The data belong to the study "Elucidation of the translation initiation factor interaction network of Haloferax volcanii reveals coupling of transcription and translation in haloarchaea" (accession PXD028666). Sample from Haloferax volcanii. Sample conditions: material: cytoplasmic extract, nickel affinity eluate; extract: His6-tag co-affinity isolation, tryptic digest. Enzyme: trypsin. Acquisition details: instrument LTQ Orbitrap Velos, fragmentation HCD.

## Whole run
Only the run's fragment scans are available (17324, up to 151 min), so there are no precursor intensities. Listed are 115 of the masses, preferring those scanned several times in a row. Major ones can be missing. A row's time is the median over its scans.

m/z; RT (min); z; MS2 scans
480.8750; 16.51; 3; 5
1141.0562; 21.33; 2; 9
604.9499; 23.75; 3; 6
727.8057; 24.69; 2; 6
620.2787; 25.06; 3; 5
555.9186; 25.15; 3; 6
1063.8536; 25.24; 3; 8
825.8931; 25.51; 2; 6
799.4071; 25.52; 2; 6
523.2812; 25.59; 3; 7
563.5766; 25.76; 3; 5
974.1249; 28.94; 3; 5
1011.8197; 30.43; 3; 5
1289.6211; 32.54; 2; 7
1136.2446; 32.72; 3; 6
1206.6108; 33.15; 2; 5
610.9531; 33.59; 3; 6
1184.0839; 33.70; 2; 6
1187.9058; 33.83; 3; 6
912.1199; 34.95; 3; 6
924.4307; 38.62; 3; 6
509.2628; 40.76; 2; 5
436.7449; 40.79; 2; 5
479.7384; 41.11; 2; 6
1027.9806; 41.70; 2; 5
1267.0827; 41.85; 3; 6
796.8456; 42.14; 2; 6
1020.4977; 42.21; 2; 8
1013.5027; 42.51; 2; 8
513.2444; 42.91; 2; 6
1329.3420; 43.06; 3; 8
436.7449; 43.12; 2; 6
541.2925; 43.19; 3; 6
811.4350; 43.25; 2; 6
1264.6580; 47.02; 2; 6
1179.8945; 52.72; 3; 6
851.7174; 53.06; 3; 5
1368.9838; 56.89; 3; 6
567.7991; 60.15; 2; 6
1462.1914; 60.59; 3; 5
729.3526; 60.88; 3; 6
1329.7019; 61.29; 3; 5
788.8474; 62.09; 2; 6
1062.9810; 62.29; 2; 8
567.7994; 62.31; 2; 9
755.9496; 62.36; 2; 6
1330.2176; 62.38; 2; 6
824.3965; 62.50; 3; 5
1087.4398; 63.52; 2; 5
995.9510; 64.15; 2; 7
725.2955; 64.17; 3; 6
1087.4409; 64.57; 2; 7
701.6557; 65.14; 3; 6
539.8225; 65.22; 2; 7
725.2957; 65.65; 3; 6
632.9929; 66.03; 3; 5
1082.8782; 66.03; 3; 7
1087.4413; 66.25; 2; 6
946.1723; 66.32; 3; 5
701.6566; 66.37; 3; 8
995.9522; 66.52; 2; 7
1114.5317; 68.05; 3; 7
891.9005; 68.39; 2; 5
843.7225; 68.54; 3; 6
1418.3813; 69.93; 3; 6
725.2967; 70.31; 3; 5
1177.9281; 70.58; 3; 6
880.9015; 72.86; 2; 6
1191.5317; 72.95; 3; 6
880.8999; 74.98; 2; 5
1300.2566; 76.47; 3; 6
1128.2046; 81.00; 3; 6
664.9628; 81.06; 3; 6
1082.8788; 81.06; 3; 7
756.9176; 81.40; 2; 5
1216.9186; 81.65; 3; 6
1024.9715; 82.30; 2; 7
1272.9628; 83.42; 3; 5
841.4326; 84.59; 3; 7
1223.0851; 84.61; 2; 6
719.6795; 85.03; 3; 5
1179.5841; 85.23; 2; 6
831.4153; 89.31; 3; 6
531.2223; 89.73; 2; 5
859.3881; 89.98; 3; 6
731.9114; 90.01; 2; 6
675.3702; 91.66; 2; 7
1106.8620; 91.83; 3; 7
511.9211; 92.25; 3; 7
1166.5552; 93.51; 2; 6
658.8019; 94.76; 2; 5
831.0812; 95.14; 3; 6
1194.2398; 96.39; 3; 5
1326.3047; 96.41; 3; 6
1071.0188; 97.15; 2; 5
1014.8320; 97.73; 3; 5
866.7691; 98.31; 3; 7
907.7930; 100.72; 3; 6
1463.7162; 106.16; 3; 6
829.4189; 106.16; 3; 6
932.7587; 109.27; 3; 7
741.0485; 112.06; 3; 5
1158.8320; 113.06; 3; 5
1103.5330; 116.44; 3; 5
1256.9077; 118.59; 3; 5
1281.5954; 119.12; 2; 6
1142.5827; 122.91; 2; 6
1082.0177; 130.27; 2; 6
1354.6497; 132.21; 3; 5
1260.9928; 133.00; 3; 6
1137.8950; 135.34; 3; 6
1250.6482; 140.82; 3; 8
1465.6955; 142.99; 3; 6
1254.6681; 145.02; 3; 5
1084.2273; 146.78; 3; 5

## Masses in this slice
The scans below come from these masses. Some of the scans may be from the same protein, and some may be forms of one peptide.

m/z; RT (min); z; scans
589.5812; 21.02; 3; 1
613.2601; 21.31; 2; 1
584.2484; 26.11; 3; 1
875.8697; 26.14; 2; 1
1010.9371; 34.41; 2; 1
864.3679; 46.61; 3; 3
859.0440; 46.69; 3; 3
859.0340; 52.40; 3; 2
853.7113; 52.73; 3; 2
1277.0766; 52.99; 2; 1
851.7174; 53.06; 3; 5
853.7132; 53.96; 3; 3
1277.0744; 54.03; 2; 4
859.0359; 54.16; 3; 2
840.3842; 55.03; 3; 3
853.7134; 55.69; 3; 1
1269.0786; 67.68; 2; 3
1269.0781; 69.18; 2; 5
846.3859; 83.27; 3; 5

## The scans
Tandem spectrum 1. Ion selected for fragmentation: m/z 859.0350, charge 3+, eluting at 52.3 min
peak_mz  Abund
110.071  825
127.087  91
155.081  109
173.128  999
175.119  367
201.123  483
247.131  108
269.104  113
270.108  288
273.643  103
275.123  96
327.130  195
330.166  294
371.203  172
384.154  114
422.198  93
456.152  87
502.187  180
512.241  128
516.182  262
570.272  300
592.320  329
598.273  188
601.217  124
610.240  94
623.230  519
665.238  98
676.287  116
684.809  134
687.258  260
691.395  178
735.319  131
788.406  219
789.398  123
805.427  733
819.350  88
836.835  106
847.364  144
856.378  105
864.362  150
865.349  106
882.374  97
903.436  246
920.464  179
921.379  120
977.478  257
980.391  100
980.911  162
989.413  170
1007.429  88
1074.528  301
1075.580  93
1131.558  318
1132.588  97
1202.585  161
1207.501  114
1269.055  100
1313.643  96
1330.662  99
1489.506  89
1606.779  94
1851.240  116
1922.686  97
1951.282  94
Best candidate: TVEMHHEEVDQAGPGDNVGFNVR, carrying a calcium ion in place of two protons (+37.947 Da) at an undetermined site (prob. 0.90)
From: Elongation factor 1-alpha (tuf, A0A6C0USX6)
Fragment annotation: y1 = 175.119, y5 = 592.320, y6 = 691.395, y7 = 805.427, y8 = 920.464, y9 = 977.478, y10 = 1074.528, y11 = 1131.558, y12 = 1202.585, y13 = 1330.662, y16++ = 856.378, y18++ = 989.413, b2 = 201.123, b3 = 330.166, b5 = 598.273, b6 = 735.319, b7 = 864.362, b8++ = 516.182, b10++ = 623.230, b11++ = 687.258, y3-NH3 = 371.203, y7-NH3 = 788.406, y8-NH3 = 903.436, y13-NH3 = 1313.643, y16-H2O++ = 847.364, y18-NH3++ = 980.911, a2 = 173.128, a5 = 570.272, int. GP-CO = 127.087, int. GP = 155.081, int. HH-CO = 247.131, int. PGD = 270.108, int. HH = 275.123, int. GPGD = 327.130, int. PGDN = 384.154, Imm-H = 110.071

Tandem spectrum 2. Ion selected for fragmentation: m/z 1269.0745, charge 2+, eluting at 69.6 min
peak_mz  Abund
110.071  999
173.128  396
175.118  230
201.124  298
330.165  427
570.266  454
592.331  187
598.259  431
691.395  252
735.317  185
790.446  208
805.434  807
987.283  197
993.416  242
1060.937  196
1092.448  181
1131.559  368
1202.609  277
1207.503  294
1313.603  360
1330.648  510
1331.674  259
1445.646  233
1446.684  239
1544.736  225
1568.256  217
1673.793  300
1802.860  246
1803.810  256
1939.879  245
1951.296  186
Relative to scan 1, this peptide measures about 37.95 Da lighter. The peaks in common include that scan's b6, y1, y5, y6, y7, y11, y12 and y13.
Best candidate: TVEMHHEEVDQAGPGDNVGFNVR (prob. 0.99)
From: Elongation factor 1-alpha (tuf, A0A6C0USX6)
Fragment annotation: y1 = 175.118, y5 = 592.331, y6 = 691.395, y7 = 805.434, y11 = 1131.559, y12 = 1202.609, y13 = 1330.648, y15 = 1544.736, y16 = 1673.793, y17 = 1802.860, y18 = 1939.879, b2 = 201.124, b3 = 330.165, b5 = 598.259, b6 = 735.317, b8 = 993.416, b10 = 1207.503, y13-NH3 = 1313.603, a2 = 173.128, Imm-H = 110.071

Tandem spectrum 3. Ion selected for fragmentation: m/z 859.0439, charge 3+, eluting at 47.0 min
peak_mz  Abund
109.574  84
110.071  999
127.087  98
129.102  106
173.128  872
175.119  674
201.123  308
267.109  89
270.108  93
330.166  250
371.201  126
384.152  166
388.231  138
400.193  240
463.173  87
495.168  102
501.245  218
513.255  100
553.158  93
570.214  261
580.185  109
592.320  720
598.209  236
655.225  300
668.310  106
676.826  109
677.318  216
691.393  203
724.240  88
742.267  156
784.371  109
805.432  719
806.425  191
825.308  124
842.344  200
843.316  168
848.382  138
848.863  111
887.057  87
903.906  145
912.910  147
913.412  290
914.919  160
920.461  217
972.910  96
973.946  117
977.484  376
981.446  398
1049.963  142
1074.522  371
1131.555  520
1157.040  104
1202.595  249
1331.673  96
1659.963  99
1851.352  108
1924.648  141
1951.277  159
Compared with scan 2, this peptide measures about 37.98 Da heavier. Recurring here: that scan's b2, b3, y1, y5, y6, y7, y11 and y12.
Best candidate: TVEM[Oxidation]HHEEVDQAGPGDNVGFNVR and a sodium ion in place of a proton (+21.982 Da), position not fixed by the fragments (prob. 0.90)
From: Elongation factor 1-alpha (tuf, A0A6C0USX6)
Fragment annotation: y1 = 175.119, y3 = 388.231, y5 = 592.320, y6 = 691.393, y7 = 805.432, y8 = 920.461, y9 = 977.484, y10 = 1074.522, y11 = 1131.555, y12 = 1202.595, y16++ = 848.382, y17++ = 912.910, y18++ = 981.446, y19++ = 1049.963, b2 = 201.123, b3 = 330.166, y3-NH3 = 371.201, y17-H2O++ = 903.906, a2 = 173.128, int. HE = 267.109, int. PGD = 270.108, int. PGDN = 384.152, int. EE[Cation:Na]VD = 495.168, Imm-H = 110.071, y17++ isotope = 913.412

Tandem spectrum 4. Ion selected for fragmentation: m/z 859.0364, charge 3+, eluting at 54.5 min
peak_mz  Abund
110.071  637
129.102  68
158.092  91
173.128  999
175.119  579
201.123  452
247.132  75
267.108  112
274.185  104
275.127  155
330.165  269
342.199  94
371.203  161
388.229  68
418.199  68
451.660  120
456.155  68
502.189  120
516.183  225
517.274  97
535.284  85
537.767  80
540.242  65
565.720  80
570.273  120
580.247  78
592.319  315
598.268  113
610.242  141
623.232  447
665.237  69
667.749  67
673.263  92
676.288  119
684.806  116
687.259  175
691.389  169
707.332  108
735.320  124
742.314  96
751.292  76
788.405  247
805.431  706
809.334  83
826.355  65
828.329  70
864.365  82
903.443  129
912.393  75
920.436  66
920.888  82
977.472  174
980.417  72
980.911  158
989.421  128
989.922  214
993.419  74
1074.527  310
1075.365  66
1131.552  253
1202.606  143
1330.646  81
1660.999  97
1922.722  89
Same precursor as scan 1, but 2 min later. A modification may sit on another residue here, which would move the fragments between the two sites. Shared peaks include scan 1's y6, y7, y9, y10, y11, y12, y13 and y18++.
Best candidate: TVEMHHEEVDQAGPGDNVGFNVR plus a calcium ion in place of two protons (+37.947 Da), site not determined (prob. 0.90)
From: Elongation factor 1-alpha (tuf, A0A6C0USX6)
Fragment annotation: y1 = 175.119, y2 = 274.185, y3 = 388.229, y5 = 592.319, y6 = 691.389, y7 = 805.431, y9 = 977.472, y10 = 1074.527, y10++ = 537.767, y11 = 1131.552, y12 = 1202.606, y13 = 1330.646, y14++ = 742.314, y17++ = 920.888, y18++ = 989.421, b2 = 201.123, b3 = 330.165, b5 = 598.268, b6 = 735.320, b7 = 864.365, b8 = 993.419, b10++ = 623.232, b11++ = 687.259, b13++ = 751.292, b15++ = 828.329, y1-NH3 = 158.092, y3-NH3 = 371.203, y7-NH3 = 788.405, y8-NH3 = 903.443, y17-NH3++ = 912.393, y18-H2O++ = 980.417, y18-NH3++ = 980.911, b5-H2O = 580.247, a2 = 173.128, a5 = 570.273, a6 = 707.332, int. HE = 267.108, int. PGDNVG = 540.242, Imm-H = 110.071, y18++ isotope = 989.922

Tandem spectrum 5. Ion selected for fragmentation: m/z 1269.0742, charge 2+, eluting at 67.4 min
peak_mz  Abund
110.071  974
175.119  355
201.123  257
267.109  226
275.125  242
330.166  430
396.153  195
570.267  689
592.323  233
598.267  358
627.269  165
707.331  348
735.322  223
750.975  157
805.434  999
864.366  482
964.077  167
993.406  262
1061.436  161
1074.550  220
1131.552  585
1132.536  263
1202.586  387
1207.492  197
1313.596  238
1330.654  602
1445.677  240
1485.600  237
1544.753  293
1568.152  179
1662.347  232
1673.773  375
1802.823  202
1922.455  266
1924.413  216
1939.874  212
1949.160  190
The same precursor as scan 2, but 2 min earlier. Recurring here: that scan's y7, y11, y12, y13, y15, y16, y17 and y18.
Best candidate: TVEMHHEEVDQAGPGDNVGFNVR (prob. 0.99)
From: Elongation factor 1-alpha (tuf, A0A6C0USX6)
Fragment annotation: y1 = 175.119, y5 = 592.323, y7 = 805.434, y10 = 1074.550, y11 = 1131.552, y12 = 1202.586, y13 = 1330.654, y14 = 1445.677, y15 = 1544.753, y16 = 1673.773, y17 = 1802.823, y18 = 1939.874, b2 = 201.123, b3 = 330.166, b5 = 598.267, b6 = 735.322, b7 = 864.366, b8 = 993.406, b10 = 1207.492, a5 = 570.267, a6 = 707.331, int. HE = 267.109, int. HH = 275.125, int. HEE = 396.153, Imm-H = 110.071

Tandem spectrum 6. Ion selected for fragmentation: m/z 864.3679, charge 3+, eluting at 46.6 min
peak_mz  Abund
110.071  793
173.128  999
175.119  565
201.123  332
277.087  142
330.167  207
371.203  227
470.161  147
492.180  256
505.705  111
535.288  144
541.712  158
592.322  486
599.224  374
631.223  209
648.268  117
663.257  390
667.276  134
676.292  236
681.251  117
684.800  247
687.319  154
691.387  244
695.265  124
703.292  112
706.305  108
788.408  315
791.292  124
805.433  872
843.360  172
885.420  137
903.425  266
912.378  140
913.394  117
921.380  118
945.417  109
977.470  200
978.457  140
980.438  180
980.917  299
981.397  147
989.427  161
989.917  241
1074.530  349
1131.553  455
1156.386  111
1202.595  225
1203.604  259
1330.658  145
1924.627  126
Compared with scan 4, this peptide measures about 15.99 Da heavier. Shared peaks include scan 4's y6, y7, y9, y10, y11, y12, y13 and y18++. Shifted by that mass, divided by the ion's charge: scan 4's b10++ to 631.223, b11++ to 695.265.
Best candidate: TVEM[Oxidation]HHEEVDQAGPGDNVGFNVR plus a calcium ion in place of two protons (+37.947 Da), site not determined (prob. 0.85); else TVEMH[Oxidation]HEEVDQAGPGDNVGFNVR with a calcium ion in place of two protons (+37.947 Da) (unlocalised) (prob. 0.05)
The site of the modification is ambiguous.
From: Elongation factor 1-alpha (tuf, A0A6C0USX6)
Fragment annotation (top candidate): y1 = 175.119, y5 = 592.322, y6 = 691.387, y7 = 805.433, y9 = 977.470, y10 = 1074.530, y11 = 1131.553, y12 = 1202.595, y13 = 1330.658, y18++ = 989.427, b2 = 201.123, b3 = 330.167, b10++ = 631.223, b11++ = 695.265, y3-NH3 = 371.203, y7-NH3 = 788.408, y8-NH3 = 903.425, y17-NH3++ = 912.378, y18-NH3++ = 980.917, b6-CH4SO = 687.319, a2 = 173.128, int. EM[Oxidation] = 277.087, Imm-H = 110.071, y12 isotope = 1203.604

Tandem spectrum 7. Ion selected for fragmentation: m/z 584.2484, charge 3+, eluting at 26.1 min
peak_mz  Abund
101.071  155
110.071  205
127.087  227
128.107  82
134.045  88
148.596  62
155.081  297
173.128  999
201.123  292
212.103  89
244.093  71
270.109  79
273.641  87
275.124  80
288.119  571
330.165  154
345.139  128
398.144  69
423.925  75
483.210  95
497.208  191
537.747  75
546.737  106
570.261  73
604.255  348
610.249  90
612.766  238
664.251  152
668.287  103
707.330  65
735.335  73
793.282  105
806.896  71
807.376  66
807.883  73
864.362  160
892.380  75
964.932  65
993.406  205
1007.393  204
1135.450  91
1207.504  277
Against scan 5, the neutral mass is about 786.41 Da lighter. Shared peaks include scan 5's b2, b3, b7, b8 and b10. Shifted by that mass: that scan's y11 to 345.139 (y4 here).
Best candidate: TVEMHHEEVDQAGPGD (prob. 0.99)
From: Elongation factor 1-alpha (tuf, A0A6C0USX6)
Fragment annotation: y1 = 134.045, y3 = 288.119, y4 = 345.139, b2 = 201.123, b3 = 330.165, b7 = 864.362, b8 = 993.406, b8++ = 497.208, b9++ = 546.737, b10 = 1207.504, b10++ = 604.255, b11++ = 668.287, y3-H2O = 270.109, y11-H2O = 1135.450, a2 = 173.128, int. GP-CO = 127.087, int. GP = 155.081, int. GPG = 212.103, int. DQ = 244.093, int. HH = 275.124, Imm-Q = 101.071, Imm-H = 110.071

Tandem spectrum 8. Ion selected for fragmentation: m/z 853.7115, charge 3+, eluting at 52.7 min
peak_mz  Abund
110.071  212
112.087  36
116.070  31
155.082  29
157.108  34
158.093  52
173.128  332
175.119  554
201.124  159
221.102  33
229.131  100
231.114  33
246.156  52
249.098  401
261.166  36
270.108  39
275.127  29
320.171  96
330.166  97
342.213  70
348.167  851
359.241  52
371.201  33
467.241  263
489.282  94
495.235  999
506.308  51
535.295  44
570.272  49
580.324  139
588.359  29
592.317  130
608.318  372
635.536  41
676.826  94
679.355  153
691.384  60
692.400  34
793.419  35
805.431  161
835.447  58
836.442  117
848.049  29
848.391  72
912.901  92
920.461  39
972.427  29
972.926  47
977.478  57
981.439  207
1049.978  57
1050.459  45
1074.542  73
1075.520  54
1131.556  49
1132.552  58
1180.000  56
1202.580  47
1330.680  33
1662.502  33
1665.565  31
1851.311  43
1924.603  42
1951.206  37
Compared with scan 3, this peptide measures about 16.00 Da lighter. Shared peaks include that scan's y9, y10, y11, y12, y16++, y17++, y18++ and y19++.
Best candidate: TVEMHHEEVDQAGPGDNVGFNVR with a sodium ion in place of a proton (+21.982 Da) (unlocalised) (prob. 0.90)
From: Elongation factor 1-alpha (tuf, A0A6C0USX6)
Fragment annotation: y1 = 175.119, y4 = 535.295, y5 = 592.317, y6 = 691.384, y7 = 805.431, y8 = 920.461, y9 = 977.478, y10 = 1074.542, y11 = 1131.556, y12 = 1202.580, y16++ = 848.391, y17++ = 912.901, y18++ = 981.439, y19++ = 1049.978, y21++ = 1180.000, b2 = 201.124, b3 = 330.166, y1-H2O = 157.108, y1-NH3 = 158.093, y3-NH3 = 371.201, y18-H2O++ = 972.427, y18-NH3++ = 972.926, a2 = 173.128, parent-NH3+++ = 848.049, int. PGD = 270.108, Imm-H = 110.071, Imm-R-NH3 = 112.087, y11 isotope = 1132.552

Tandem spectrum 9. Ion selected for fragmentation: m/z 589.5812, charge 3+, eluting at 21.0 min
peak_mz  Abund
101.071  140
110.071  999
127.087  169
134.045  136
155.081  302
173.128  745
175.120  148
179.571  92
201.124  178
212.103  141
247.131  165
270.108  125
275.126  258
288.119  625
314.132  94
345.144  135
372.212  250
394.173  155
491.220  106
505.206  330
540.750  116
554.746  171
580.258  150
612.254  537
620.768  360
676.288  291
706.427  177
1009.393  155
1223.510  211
Compared with scan 7, the neutral mass is about 16.00 Da heavier. The peaks in common include that scan's b2, y1, y3 and y4. Moved by the same mass, divided by the ion's charge: scan 7's b8 to 1009.393, b8++ to 505.206, b9++ to 554.746, b10 to 1223.510, b10++ to 612.254.
Best candidate: TVEM[Oxidation]HHEEVDQAGPGD (prob. 0.90); else TVEMHH[Oxidation]EEVDQAGPGD (prob. 0.05)
The site of the modification is ambiguous.
From: Elongation factor 1-alpha (tuf, A0A6C0USX6)
Fragment annotation (top candidate): y1 = 134.045, y3 = 288.119, y4 = 345.144, b2 = 201.124, b8 = 1009.393, b8++ = 505.206, b9++ = 554.746, b10 = 1223.510, b10++ = 612.254, b11++ = 676.288, y3-H2O = 270.108, a2 = 173.128, int. GP-CO = 127.087, int. GP = 155.081, int. GPG = 212.103, int. HH-CO = 247.131, int. HH = 275.126, Imm-Q = 101.071, Imm-H = 110.071

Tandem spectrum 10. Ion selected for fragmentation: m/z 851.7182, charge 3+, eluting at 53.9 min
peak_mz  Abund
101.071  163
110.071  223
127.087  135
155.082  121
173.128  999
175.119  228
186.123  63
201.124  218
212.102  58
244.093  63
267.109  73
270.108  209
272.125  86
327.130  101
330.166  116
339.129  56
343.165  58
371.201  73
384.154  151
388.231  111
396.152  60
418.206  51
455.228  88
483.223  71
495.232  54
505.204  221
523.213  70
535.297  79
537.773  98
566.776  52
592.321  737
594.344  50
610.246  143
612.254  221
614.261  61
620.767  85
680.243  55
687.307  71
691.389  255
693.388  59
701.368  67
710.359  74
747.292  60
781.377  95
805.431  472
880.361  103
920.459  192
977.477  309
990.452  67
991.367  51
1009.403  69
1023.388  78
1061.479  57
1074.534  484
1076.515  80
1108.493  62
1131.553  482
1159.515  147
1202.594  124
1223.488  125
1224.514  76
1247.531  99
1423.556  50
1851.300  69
Compared with scan 2, this peptide measures about 16.00 Da heavier. Shared peaks include scan 2's b2, b3, y1, y5, y6, y7, y11 and y12. Shifted by that mass: scan 2's b5 to 614.261, b8 to 1009.403.
Best candidate: TVEM[Oxidation]HHEEVDQAGPGDNVGFNVR (prob. 0.99)
From: Elongation factor 1-alpha (tuf, A0A6C0USX6)
Fragment annotation: y1 = 175.119, y3 = 388.231, y4 = 535.297, y5 = 592.321, y6 = 691.389, y7 = 805.431, y8 = 920.459, y9 = 977.477, y10 = 1074.534, y10++ = 537.773, y11 = 1131.553, y12 = 1202.594, b2 = 201.124, b3 = 330.166, b5 = 614.261, b7 = 880.361, b8 = 1009.403, b8++ = 505.204, b10++ = 612.254, y3-NH3 = 371.201, a2 = 173.128, int. GP-CO = 127.087, int. GP = 155.082, int. GPG = 212.102, int. DQ = 244.093, int. HE = 267.109, int. PGD = 270.108, int. GPGD = 327.130, int. PGDN = 384.154, int. HEE = 396.152, int. NVGF = 418.206, int. PGDNV = 483.223, Imm-Q = 101.071, Imm-H = 110.071

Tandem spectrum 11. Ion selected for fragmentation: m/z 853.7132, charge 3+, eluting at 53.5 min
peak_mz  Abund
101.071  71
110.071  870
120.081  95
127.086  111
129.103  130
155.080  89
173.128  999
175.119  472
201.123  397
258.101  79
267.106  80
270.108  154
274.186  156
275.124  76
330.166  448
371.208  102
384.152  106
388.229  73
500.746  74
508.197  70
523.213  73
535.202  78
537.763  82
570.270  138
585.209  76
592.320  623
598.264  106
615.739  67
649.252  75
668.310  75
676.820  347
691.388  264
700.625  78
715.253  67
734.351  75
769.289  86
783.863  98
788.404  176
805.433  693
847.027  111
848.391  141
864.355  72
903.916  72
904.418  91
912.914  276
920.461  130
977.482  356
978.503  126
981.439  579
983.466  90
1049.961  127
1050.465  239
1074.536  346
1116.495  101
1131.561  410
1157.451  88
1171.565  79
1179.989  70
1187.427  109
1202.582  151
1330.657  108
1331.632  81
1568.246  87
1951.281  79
The same precursor as scan 8. A modification may sit on another residue here, which would move the fragments between the two sites. Shared peaks include scan 8's y10, y11, y12, y16++, y17++, y18++, y19++ and y21++.
Best candidate: TVEMHHEEVDQAGPGDNVGFNVR, carrying a sodium ion in place of a proton (+21.982 Da) at an undetermined site (prob. 0.90)
From: Elongation factor 1-alpha (tuf, A0A6C0USX6)
Fragment annotation: y1 = 175.119, y2 = 274.186, y3 = 388.229, y5 = 592.320, y6 = 691.388, y7 = 805.433, y8 = 920.461, y9 = 977.482, y10 = 1074.536, y10++ = 537.763, y11 = 1131.561, y12 = 1202.582, y13 = 1330.657, y15++ = 783.863, y16++ = 848.391, y17++ = 912.914, y18++ = 981.439, y19++ = 1049.961, y21++ = 1179.989, b2 = 201.123, b3 = 330.166, b5 = 598.264, b7 = 864.355, y3-NH3 = 371.208, y7-NH3 = 788.404, y17-H2O++ = 903.916, a2 = 173.128, a5 = 570.270, int. GP-CO = 127.086, int. GP = 155.080, int. HE = 267.106, int. PGD = 270.108, int. HH = 275.124, int. PGDN = 384.152, Imm-Q = 101.071, Imm-H = 110.071, Imm-F = 120.081, y17-H2O++ isotope = 904.418, y19++ isotope = 1050.465

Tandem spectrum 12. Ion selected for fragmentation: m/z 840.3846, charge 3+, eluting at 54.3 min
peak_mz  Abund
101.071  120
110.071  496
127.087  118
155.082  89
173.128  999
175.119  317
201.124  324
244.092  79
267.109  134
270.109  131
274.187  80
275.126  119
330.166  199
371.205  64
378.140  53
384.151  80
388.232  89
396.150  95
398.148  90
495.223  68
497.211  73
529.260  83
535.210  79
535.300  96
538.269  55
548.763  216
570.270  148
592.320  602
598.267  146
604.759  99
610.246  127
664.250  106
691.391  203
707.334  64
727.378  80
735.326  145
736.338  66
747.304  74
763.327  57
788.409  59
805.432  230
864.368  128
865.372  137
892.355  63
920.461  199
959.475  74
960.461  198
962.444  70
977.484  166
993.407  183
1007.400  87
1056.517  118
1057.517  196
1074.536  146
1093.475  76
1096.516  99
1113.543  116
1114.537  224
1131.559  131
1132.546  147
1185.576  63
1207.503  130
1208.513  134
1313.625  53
Best candidate: no reliable match

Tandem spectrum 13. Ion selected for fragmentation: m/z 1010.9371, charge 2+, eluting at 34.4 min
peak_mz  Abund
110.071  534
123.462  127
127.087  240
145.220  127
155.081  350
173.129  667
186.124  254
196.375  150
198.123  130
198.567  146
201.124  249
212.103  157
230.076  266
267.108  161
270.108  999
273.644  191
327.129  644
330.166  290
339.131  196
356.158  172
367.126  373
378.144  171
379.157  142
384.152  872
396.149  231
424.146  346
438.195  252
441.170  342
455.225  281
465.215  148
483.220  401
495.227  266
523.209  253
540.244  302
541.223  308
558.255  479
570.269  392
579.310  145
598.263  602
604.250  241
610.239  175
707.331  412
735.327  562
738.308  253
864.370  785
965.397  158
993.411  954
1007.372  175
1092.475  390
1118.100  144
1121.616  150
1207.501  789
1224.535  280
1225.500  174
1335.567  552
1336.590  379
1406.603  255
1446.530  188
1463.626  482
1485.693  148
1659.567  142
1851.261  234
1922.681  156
Compared with scan 7, the neutral mass is about 270.14 Da heavier. Shared peaks include scan 7's b2, b3, b7, b8, b10 and b10++. Moved by the same mass: that scan's y3 to 558.255 (y6 here).
Best candidate: TVEMHHEEVDQAGPGDNVG (prob. 0.99)
From: Elongation factor 1-alpha (tuf, A0A6C0USX6)
Fragment annotation: y6 = 558.255, b2 = 201.124, b3 = 330.166, b5 = 598.263, b6 = 735.327, b7 = 864.370, b8 = 993.411, b9 = 1092.475, b10 = 1207.501, b10++ = 604.250, b11 = 1335.567, b12 = 1406.603, b13 = 1463.626, y6-H2O = 540.244, y6-NH3 = 541.223, a2 = 173.129, a5 = 570.269, a6 = 707.331, int. GP-CO = 127.087, int. GP = 155.081, int. GPG = 212.103, int. DN = 230.076, int. HE = 267.108, int. PGD = 270.108, int. GPGD = 327.129, int. HEE-H2O = 378.144, int. PGDN = 384.152, int. HEE = 396.149, int. PGDNV = 483.220, Imm-H = 110.071

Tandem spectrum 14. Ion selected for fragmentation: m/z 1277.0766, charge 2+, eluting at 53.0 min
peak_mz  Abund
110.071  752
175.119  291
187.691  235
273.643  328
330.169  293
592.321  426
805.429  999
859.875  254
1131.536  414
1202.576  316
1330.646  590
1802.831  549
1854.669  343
The same neutral mass as scan 10, in a different charge state. The peaks in common include scan 10's b3, y1, y5, y7, y11 and y12.
Best candidate: TVEM[Oxidation]HHEEVDQAGPGDNVGFNVR (prob. 0.90)
From: Elongation factor 1-alpha (tuf, A0A6C0USX6)
Fragment annotation: y1 = 175.119, y5 = 592.321, y7 = 805.429, y11 = 1131.536, y12 = 1202.576, y13 = 1330.646, y17 = 1802.831, b3 = 330.169, Imm-H = 110.071

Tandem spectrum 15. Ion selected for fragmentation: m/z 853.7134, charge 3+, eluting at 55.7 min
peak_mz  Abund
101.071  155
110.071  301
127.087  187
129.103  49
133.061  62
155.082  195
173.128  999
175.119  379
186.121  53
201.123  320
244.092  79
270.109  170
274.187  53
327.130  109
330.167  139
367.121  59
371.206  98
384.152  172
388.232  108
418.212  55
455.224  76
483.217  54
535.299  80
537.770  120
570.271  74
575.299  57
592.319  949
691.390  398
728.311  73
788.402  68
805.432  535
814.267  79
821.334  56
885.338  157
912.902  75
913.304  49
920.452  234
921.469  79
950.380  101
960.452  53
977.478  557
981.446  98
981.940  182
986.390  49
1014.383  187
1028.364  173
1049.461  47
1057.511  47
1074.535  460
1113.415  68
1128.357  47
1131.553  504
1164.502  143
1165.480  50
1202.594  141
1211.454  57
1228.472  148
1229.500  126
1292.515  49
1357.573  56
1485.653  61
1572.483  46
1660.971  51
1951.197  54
The same precursor as scan 11, but 2 min later. A modification may sit on another residue here, which would move the fragments between the two sites. Recurring here: scan 11's y8, y9, y10, y10++, y11, y12, y17++ and y18++.
Best candidate: TVEMHHEEVDQAGPGDNVGFNVR, carrying a sodium ion in place of a proton (+21.982 Da) at an undetermined site (prob. 0.90)
From: Elongation factor 1-alpha (tuf, A0A6C0USX6)
Fragment annotation: y1 = 175.119, y2 = 274.187, y3 = 388.232, y4 = 535.299, y5 = 592.319, y6 = 691.390, y7 = 805.432, y8 = 920.452, y9 = 977.478, y10 = 1074.535, y10++ = 537.770, y11 = 1131.553, y12 = 1202.594, y17++ = 912.902, y18++ = 981.446, b2 = 201.123, b3 = 330.167, b10 = 1229.500, y3-NH3 = 371.206, y5-NH3 = 575.299, y7-NH3 = 788.402, y9-NH3 = 960.452, y10-NH3 = 1057.511, a2 = 173.128, int. GP-CO = 127.087, int. GP = 155.082, int. DQ = 244.092, int. PGD = 270.109, int. GPGD = 327.130, int. PGDN = 384.152, int. NVGF = 418.212, int. PGDNV = 483.217, Imm-Q = 101.071, Imm-H = 110.071, y18++ isotope = 981.940

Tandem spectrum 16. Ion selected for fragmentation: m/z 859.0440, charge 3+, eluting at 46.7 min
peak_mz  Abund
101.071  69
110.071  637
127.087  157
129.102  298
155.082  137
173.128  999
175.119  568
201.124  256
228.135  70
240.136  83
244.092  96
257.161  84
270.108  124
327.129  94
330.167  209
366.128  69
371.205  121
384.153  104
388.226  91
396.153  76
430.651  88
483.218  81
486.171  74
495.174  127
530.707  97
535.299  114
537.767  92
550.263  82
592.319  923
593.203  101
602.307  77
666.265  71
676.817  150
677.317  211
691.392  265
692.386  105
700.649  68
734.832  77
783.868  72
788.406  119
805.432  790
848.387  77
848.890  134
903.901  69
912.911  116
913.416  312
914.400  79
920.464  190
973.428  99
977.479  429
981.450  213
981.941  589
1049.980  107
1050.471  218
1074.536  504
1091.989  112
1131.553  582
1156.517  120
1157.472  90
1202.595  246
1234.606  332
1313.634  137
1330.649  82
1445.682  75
The same precursor as scan 3 and at about the same time. Recurring here: that scan's y9, y10, y11, y12, y16++, y17++, y18++ and y19++.
Best candidate: TVEM[Oxidation]HHEEVDQAGPGDNVGFNVR + a sodium ion in place of a proton (+21.982 Da) (site open) (prob. 0.85)
From: Elongation factor 1-alpha (tuf, A0A6C0USX6)
Fragment annotation: y1 = 175.119, y3 = 388.226, y4 = 535.299, y5 = 592.319, y6 = 691.392, y7 = 805.432, y8 = 920.464, y9 = 977.479, y10 = 1074.536, y10++ = 537.767, y11 = 1131.553, y12 = 1202.595, y13 = 1330.649, y14 = 1445.682, y16++ = 848.387, y17++ = 912.911, y18++ = 981.450, y19++ = 1049.980, b2 = 201.124, b3 = 330.167, y2-NH3 = 257.161, y3-NH3 = 371.205, y7-NH3 = 788.406, y13-NH3 = 1313.634, y17-H2O++ = 903.901, b5-CH4SO = 550.263, a2 = 173.128, int. GP-CO = 127.087, int. GP = 155.082, int. DQ = 244.092, int. PGD = 270.108, int. GPGD = 327.129, int. E[Cation:Na]VD = 366.128, int. PGDN = 384.153, int. PGDNV = 483.218, int. EE[Cation:Na]VD = 495.174, Imm-Q = 101.071, Imm-H = 110.071, y16++ isotope = 848.890

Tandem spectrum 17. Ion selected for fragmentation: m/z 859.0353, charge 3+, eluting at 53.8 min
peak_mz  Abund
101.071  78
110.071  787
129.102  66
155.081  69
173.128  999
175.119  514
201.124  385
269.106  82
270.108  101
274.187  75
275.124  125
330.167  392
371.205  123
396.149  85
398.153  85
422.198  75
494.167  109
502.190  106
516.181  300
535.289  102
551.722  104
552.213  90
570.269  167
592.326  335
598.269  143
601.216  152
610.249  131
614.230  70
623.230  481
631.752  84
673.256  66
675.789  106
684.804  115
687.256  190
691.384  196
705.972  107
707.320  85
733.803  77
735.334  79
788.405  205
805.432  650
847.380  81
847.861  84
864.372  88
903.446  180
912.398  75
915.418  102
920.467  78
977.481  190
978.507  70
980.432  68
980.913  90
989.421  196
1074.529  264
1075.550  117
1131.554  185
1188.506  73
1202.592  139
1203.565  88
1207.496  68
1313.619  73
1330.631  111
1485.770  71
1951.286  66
The same precursor as scan 1, but 2 min later. Recurring here: that scan's y6, y7, y8, y9, y10, y11, y12 and y18++.
Best candidate: TVEMHHEEVDQAGPGDNVGFNVR plus a calcium ion in place of two protons (+37.947 Da), site not determined (prob. 0.90)
From: Elongation factor 1-alpha (tuf, A0A6C0USX6)
Fragment annotation: y1 = 175.119, y2 = 274.187, y5 = 592.326, y6 = 691.384, y7 = 805.432, y8 = 920.467, y9 = 977.481, y10 = 1074.529, y11 = 1131.554, y12 = 1202.592, y13 = 1330.631, y18++ = 989.421, b2 = 201.124, b3 = 330.167, b5 = 598.269, b6 = 735.334, b7 = 864.372, b8++ = 516.181, b10++ = 623.230, b11++ = 687.256, y3-NH3 = 371.205, y7-NH3 = 788.405, y8-NH3 = 903.446, y13-NH3 = 1313.619, y16-NH3++ = 847.861, y18-NH3++ = 980.913, b10-H2O++ = 614.230, a2 = 173.128, a5 = 570.269, int. GP = 155.081, int. MH = 269.106, int. PGD = 270.108, int. HH = 275.124, Imm-Q = 101.071, Imm-H = 110.071

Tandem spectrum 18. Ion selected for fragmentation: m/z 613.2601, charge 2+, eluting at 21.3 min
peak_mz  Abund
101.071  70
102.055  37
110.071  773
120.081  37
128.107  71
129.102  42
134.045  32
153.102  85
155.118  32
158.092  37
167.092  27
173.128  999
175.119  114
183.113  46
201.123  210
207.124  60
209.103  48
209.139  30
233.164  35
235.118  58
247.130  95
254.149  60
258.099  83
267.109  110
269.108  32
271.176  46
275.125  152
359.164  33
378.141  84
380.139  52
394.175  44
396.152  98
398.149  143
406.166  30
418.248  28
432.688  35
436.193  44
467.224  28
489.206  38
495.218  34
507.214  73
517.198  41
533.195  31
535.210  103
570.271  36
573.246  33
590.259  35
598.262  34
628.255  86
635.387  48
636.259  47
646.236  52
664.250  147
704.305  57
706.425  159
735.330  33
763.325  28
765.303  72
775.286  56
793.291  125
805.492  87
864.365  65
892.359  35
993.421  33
Against scan 7, this peptide measures about 525.22 Da lighter. The peaks in common include that scan's b2, b7, b8 and y1.
Best candidate: TVEMHHEEVD (prob. 0.99)
From: Elongation factor 1-alpha (tuf, A0A6C0USX6)
Fragment annotation: y1 = 134.045, y5 = 628.255, y6 = 765.303, b2 = 201.123, b5 = 598.262, b6 = 735.330, b7 = 864.365, b7++ = 432.688, b8 = 993.421, b2-H2O = 183.113, b6-H2O++ = 359.164, a2 = 173.128, a5 = 570.271, int. HH-CO = 247.130, int. HE = 267.109, int. MH = 269.108, int. HH = 275.125, int. HEE-H2O = 378.141, int. EMH-H2O = 380.139, int. HEE = 396.152, int. EMH = 398.149, int. MHH = 406.166, int. HEEV = 495.218, int. EMHH = 535.210, Imm-E = 102.055, Imm-H = 110.071

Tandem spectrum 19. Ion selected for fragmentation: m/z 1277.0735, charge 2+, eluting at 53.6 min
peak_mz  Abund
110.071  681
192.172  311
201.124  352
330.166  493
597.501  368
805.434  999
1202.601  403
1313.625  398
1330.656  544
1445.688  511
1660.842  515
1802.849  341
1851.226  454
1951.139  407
Same neutral mass as scan 10, in a different charge state and at about the same time. Recurring here: that scan's b2, b3, y7 and y12.
Best candidate: TVEM[Oxidation]HHEEVDQAGPGDNVGFNVR (prob. 0.90)
From: Elongation factor 1-alpha (tuf, A0A6C0USX6)
Fragment annotation: y7 = 805.434, y12 = 1202.601, y13 = 1330.656, y14 = 1445.688, y17 = 1802.849, b2 = 201.124, b3 = 330.166, y13-NH3 = 1313.625, Imm-H = 110.071

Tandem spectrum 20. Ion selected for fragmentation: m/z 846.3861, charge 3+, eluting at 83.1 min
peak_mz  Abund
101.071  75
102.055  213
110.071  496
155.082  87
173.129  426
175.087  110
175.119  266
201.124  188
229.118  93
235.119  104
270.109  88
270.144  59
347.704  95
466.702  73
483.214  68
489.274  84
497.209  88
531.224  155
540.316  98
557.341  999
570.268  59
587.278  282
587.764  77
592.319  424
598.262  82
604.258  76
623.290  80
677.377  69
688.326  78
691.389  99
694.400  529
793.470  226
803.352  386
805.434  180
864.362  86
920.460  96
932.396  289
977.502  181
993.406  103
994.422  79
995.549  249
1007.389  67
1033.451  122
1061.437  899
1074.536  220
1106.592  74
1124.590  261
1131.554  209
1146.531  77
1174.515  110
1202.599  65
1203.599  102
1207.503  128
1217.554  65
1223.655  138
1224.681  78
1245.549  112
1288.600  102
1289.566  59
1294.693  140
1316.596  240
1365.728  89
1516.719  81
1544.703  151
The same neutral mass as scan 2, at another charge, but 14 min later. Shared peaks include that scan's b8, b10, y1, y5, y6, y7, y11 and y12.
Best candidate: TVEMHHEEVDQAGPGDNVGFNVR (prob. 0.99)
From: Elongation factor 1-alpha (tuf, A0A6C0USX6)
Fragment annotation: y1 = 175.119, y5 = 592.319, y6 = 691.389, y7 = 805.434, y8 = 920.460, y10 = 1074.536, y11 = 1131.554, y12 = 1202.599, b2 = 201.124, b5 = 598.262, b7 = 864.362, b8 = 993.406, b8++ = 497.209, b10 = 1207.503, b10++ = 604.258, a2 = 173.129, a5 = 570.268, int. PGD = 270.109, Imm-Q = 101.071, Imm-E = 102.055, Imm-H = 110.071

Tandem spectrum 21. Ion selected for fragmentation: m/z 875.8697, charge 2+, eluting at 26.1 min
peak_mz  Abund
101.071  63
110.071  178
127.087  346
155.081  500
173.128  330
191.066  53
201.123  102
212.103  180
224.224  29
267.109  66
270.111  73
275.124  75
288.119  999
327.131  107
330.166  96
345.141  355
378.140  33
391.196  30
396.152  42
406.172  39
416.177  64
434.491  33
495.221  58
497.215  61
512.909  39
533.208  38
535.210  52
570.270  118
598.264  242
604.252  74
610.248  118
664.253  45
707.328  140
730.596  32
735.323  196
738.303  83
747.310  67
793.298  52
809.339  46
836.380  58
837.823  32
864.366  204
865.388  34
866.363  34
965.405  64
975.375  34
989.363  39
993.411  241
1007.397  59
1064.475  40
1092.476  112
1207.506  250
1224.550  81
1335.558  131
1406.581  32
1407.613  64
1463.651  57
The same neutral mass as scan 7, in a different charge state and at about the same time. Shared peaks include scan 7's b3, b7, b8, b8++, b10, b10++, y3 and y4.
Best candidate: TVEMHHEEVDQAGPGD (prob. 0.99)
From: Elongation factor 1-alpha (tuf, A0A6C0USX6)
Fragment annotation: y2 = 191.066, y3 = 288.119, y4 = 345.141, y5 = 416.177, b2 = 201.123, b3 = 330.166, b5 = 598.264, b6 = 735.323, b7 = 864.366, b8 = 993.411, b8++ = 497.215, b9 = 1092.476, b10 = 1207.506, b10++ = 604.252, b11 = 1335.558, b12 = 1406.581, b15++ = 809.339, y3-H2O = 270.111, y4-H2O = 327.131, a2 = 173.128, a5 = 570.270, a6 = 707.328, a9 = 1064.475, int. GP-CO = 127.087, int. GP = 155.081, int. GPG = 212.103, int. HE = 267.109, int. HH = 275.124, int. HEE-H2O = 378.140, int. HEE = 396.152, int. HEEV = 495.221, int. HHEE = 533.208, int. EMHH = 535.210, Imm-Q = 101.071, Imm-H = 110.071

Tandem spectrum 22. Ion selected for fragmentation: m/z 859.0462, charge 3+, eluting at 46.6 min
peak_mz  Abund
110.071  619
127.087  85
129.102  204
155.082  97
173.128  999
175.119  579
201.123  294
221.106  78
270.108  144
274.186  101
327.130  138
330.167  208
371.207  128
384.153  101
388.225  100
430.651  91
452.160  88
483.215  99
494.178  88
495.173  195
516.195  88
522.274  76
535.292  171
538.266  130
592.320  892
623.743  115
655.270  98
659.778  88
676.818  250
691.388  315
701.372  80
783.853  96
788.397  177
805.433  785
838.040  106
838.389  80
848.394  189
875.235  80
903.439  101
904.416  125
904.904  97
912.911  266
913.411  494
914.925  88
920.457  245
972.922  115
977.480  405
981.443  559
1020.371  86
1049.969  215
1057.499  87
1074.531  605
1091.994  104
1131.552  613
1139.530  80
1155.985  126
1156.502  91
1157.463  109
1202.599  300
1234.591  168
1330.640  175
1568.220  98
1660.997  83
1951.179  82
Same precursor as scan 16 and at about the same time. A modification may sit on another residue here, which would move the fragments between the two sites. The peaks in common include scan 16's y10, y11, y12, y13, y16++, y17++, y18++ and y19++.
Best candidate: TVEM[Oxidation]HHEEVDQAGPGDNVGFNVR with a sodium ion in place of a proton (+21.982 Da) (unlocalised) (prob. 0.90)
From: Elongation factor 1-alpha (tuf, A0A6C0USX6)
Fragment annotation: y1 = 175.119, y2 = 274.186, y3 = 388.225, y4 = 535.292, y5 = 592.320, y6 = 691.388, y7 = 805.433, y8 = 920.457, y9 = 977.480, y10 = 1074.531, y11 = 1131.552, y12 = 1202.599, y13 = 1330.640, y15++ = 783.853, y16++ = 848.394, y17++ = 912.911, y18++ = 981.443, y19++ = 1049.969, b2 = 201.123, b3 = 330.167, y3-NH3 = 371.207, y7-NH3 = 788.397, y8-NH3 = 903.439, y10-NH3 = 1057.499, y18-NH3++ = 972.922, a2 = 173.128, int. GP-CO = 127.087, int. GP = 155.082, int. PGD = 270.108, int. GPGD = 327.130, int. PGDN = 384.153, int. EEVD[Cation:Na] = 495.173, Imm-H = 110.071, y17++ isotope = 913.411

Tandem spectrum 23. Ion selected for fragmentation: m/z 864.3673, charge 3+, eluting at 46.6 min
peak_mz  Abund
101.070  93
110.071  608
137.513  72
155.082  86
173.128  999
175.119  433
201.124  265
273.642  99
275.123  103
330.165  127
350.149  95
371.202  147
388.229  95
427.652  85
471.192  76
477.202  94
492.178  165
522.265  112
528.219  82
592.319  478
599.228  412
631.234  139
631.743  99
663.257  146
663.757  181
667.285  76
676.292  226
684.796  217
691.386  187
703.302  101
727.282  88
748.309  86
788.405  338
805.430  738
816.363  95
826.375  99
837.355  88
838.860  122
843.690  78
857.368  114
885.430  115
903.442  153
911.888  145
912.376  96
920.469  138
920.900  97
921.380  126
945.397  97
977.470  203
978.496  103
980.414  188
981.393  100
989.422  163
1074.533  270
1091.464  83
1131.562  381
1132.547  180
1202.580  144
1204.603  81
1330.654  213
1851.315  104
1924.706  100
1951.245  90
Same precursor as scan 6 and at about the same time. The peaks in common include scan 6's y6, y7, y9, y10, y11, y12, y13 and y18++.
Best candidate: TVEM[Oxidation]HHEEVDQAGPGDNVGFNVR with a calcium ion in place of two protons (+37.947 Da) (unlocalised) (prob. 0.90)
From: Elongation factor 1-alpha (tuf, A0A6C0USX6)
Fragment annotation: y1 = 175.119, y3 = 388.229, y5 = 592.319, y6 = 691.386, y7 = 805.430, y8 = 920.469, y9 = 977.470, y10 = 1074.533, y11 = 1131.562, y12 = 1202.580, y13 = 1330.654, y17++ = 920.900, y18++ = 989.422, b2 = 201.124, b3 = 330.165, b4 = 477.202, b10++ = 631.234, y3-NH3 = 371.202, y7-NH3 = 788.405, y8-NH3 = 903.442, y17-H2O++ = 911.888, y17-NH3++ = 912.376, y18-H2O++ = 980.414, a2 = 173.128, int. GP = 155.082, int. HH = 275.123, Imm-Q = 101.070, Imm-H = 110.071

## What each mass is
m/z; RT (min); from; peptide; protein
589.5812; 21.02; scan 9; TVEM[Oxidation]HHEEVDQAGPGD (site uncertain); tuf
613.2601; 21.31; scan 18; TVEMHHEEVD; tuf
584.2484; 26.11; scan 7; TVEMHHEEVDQAGPGD; tuf
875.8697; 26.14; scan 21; TVEMHHEEVDQAGPGD; tuf
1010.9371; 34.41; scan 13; TVEMHHEEVDQAGPGDNVG; tuf
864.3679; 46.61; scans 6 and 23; TVEM[Oxidation]HHEEVDQAGPGDNVGFNVR, carrying a calcium ion in place of two protons (+37.947 Da) at an undetermined site; tuf
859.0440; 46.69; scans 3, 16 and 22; TVEM[Oxidation]HHEEVDQAGPGDNVGFNVR plus a sodium ion in place of a proton (+21.982 Da), site not determined; tuf
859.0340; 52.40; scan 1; TVEMHHEEVDQAGPGDNVGFNVR with a calcium ion in place of two protons (+37.947 Da) (unlocalised); tuf
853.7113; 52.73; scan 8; TVEMHHEEVDQAGPGDNVGFNVR + a sodium ion in place of a proton (+21.982 Da) (site open); tuf
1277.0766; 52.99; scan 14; TVEM[Oxidation]HHEEVDQAGPGDNVGFNVR; tuf
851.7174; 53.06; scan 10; TVEM[Oxidation]HHEEVDQAGPGDNVGFNVR; tuf
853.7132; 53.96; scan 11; TVEMHHEEVDQAGPGDNVGFNVR + a sodium ion in place of a proton (+21.982 Da) (site open); tuf
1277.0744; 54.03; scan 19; TVEM[Oxidation]HHEEVDQAGPGDNVGFNVR; tuf
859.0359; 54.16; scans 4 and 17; TVEMHHEEVDQAGPGDNVGFNVR with a calcium ion in place of two protons (+37.947 Da) (unlocalised); tuf
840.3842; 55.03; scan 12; unassigned; -
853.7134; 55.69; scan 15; TVEMHHEEVDQAGPGDNVGFNVR, carrying a sodium ion in place of a proton (+21.982 Da) at an undetermined site; tuf
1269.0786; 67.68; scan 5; TVEMHHEEVDQAGPGDNVGFNVR; tuf
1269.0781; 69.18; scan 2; TVEMHHEEVDQAGPGDNVGFNVR; tuf
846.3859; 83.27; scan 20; TVEMHHEEVDQAGPGDNVGFNVR; tuf

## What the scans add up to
- Scans 1, 2, 3, 4, 5, 6, 7, 8, 9, 10, 11, 13, 14, 15, 16, 17, 18, 19, 20, 21, 22 and 23: 4 peptides of Elongation factor 1-alpha (tuf, A0A6C0USX6). These scans cover residues 269-291 of its 421 residues.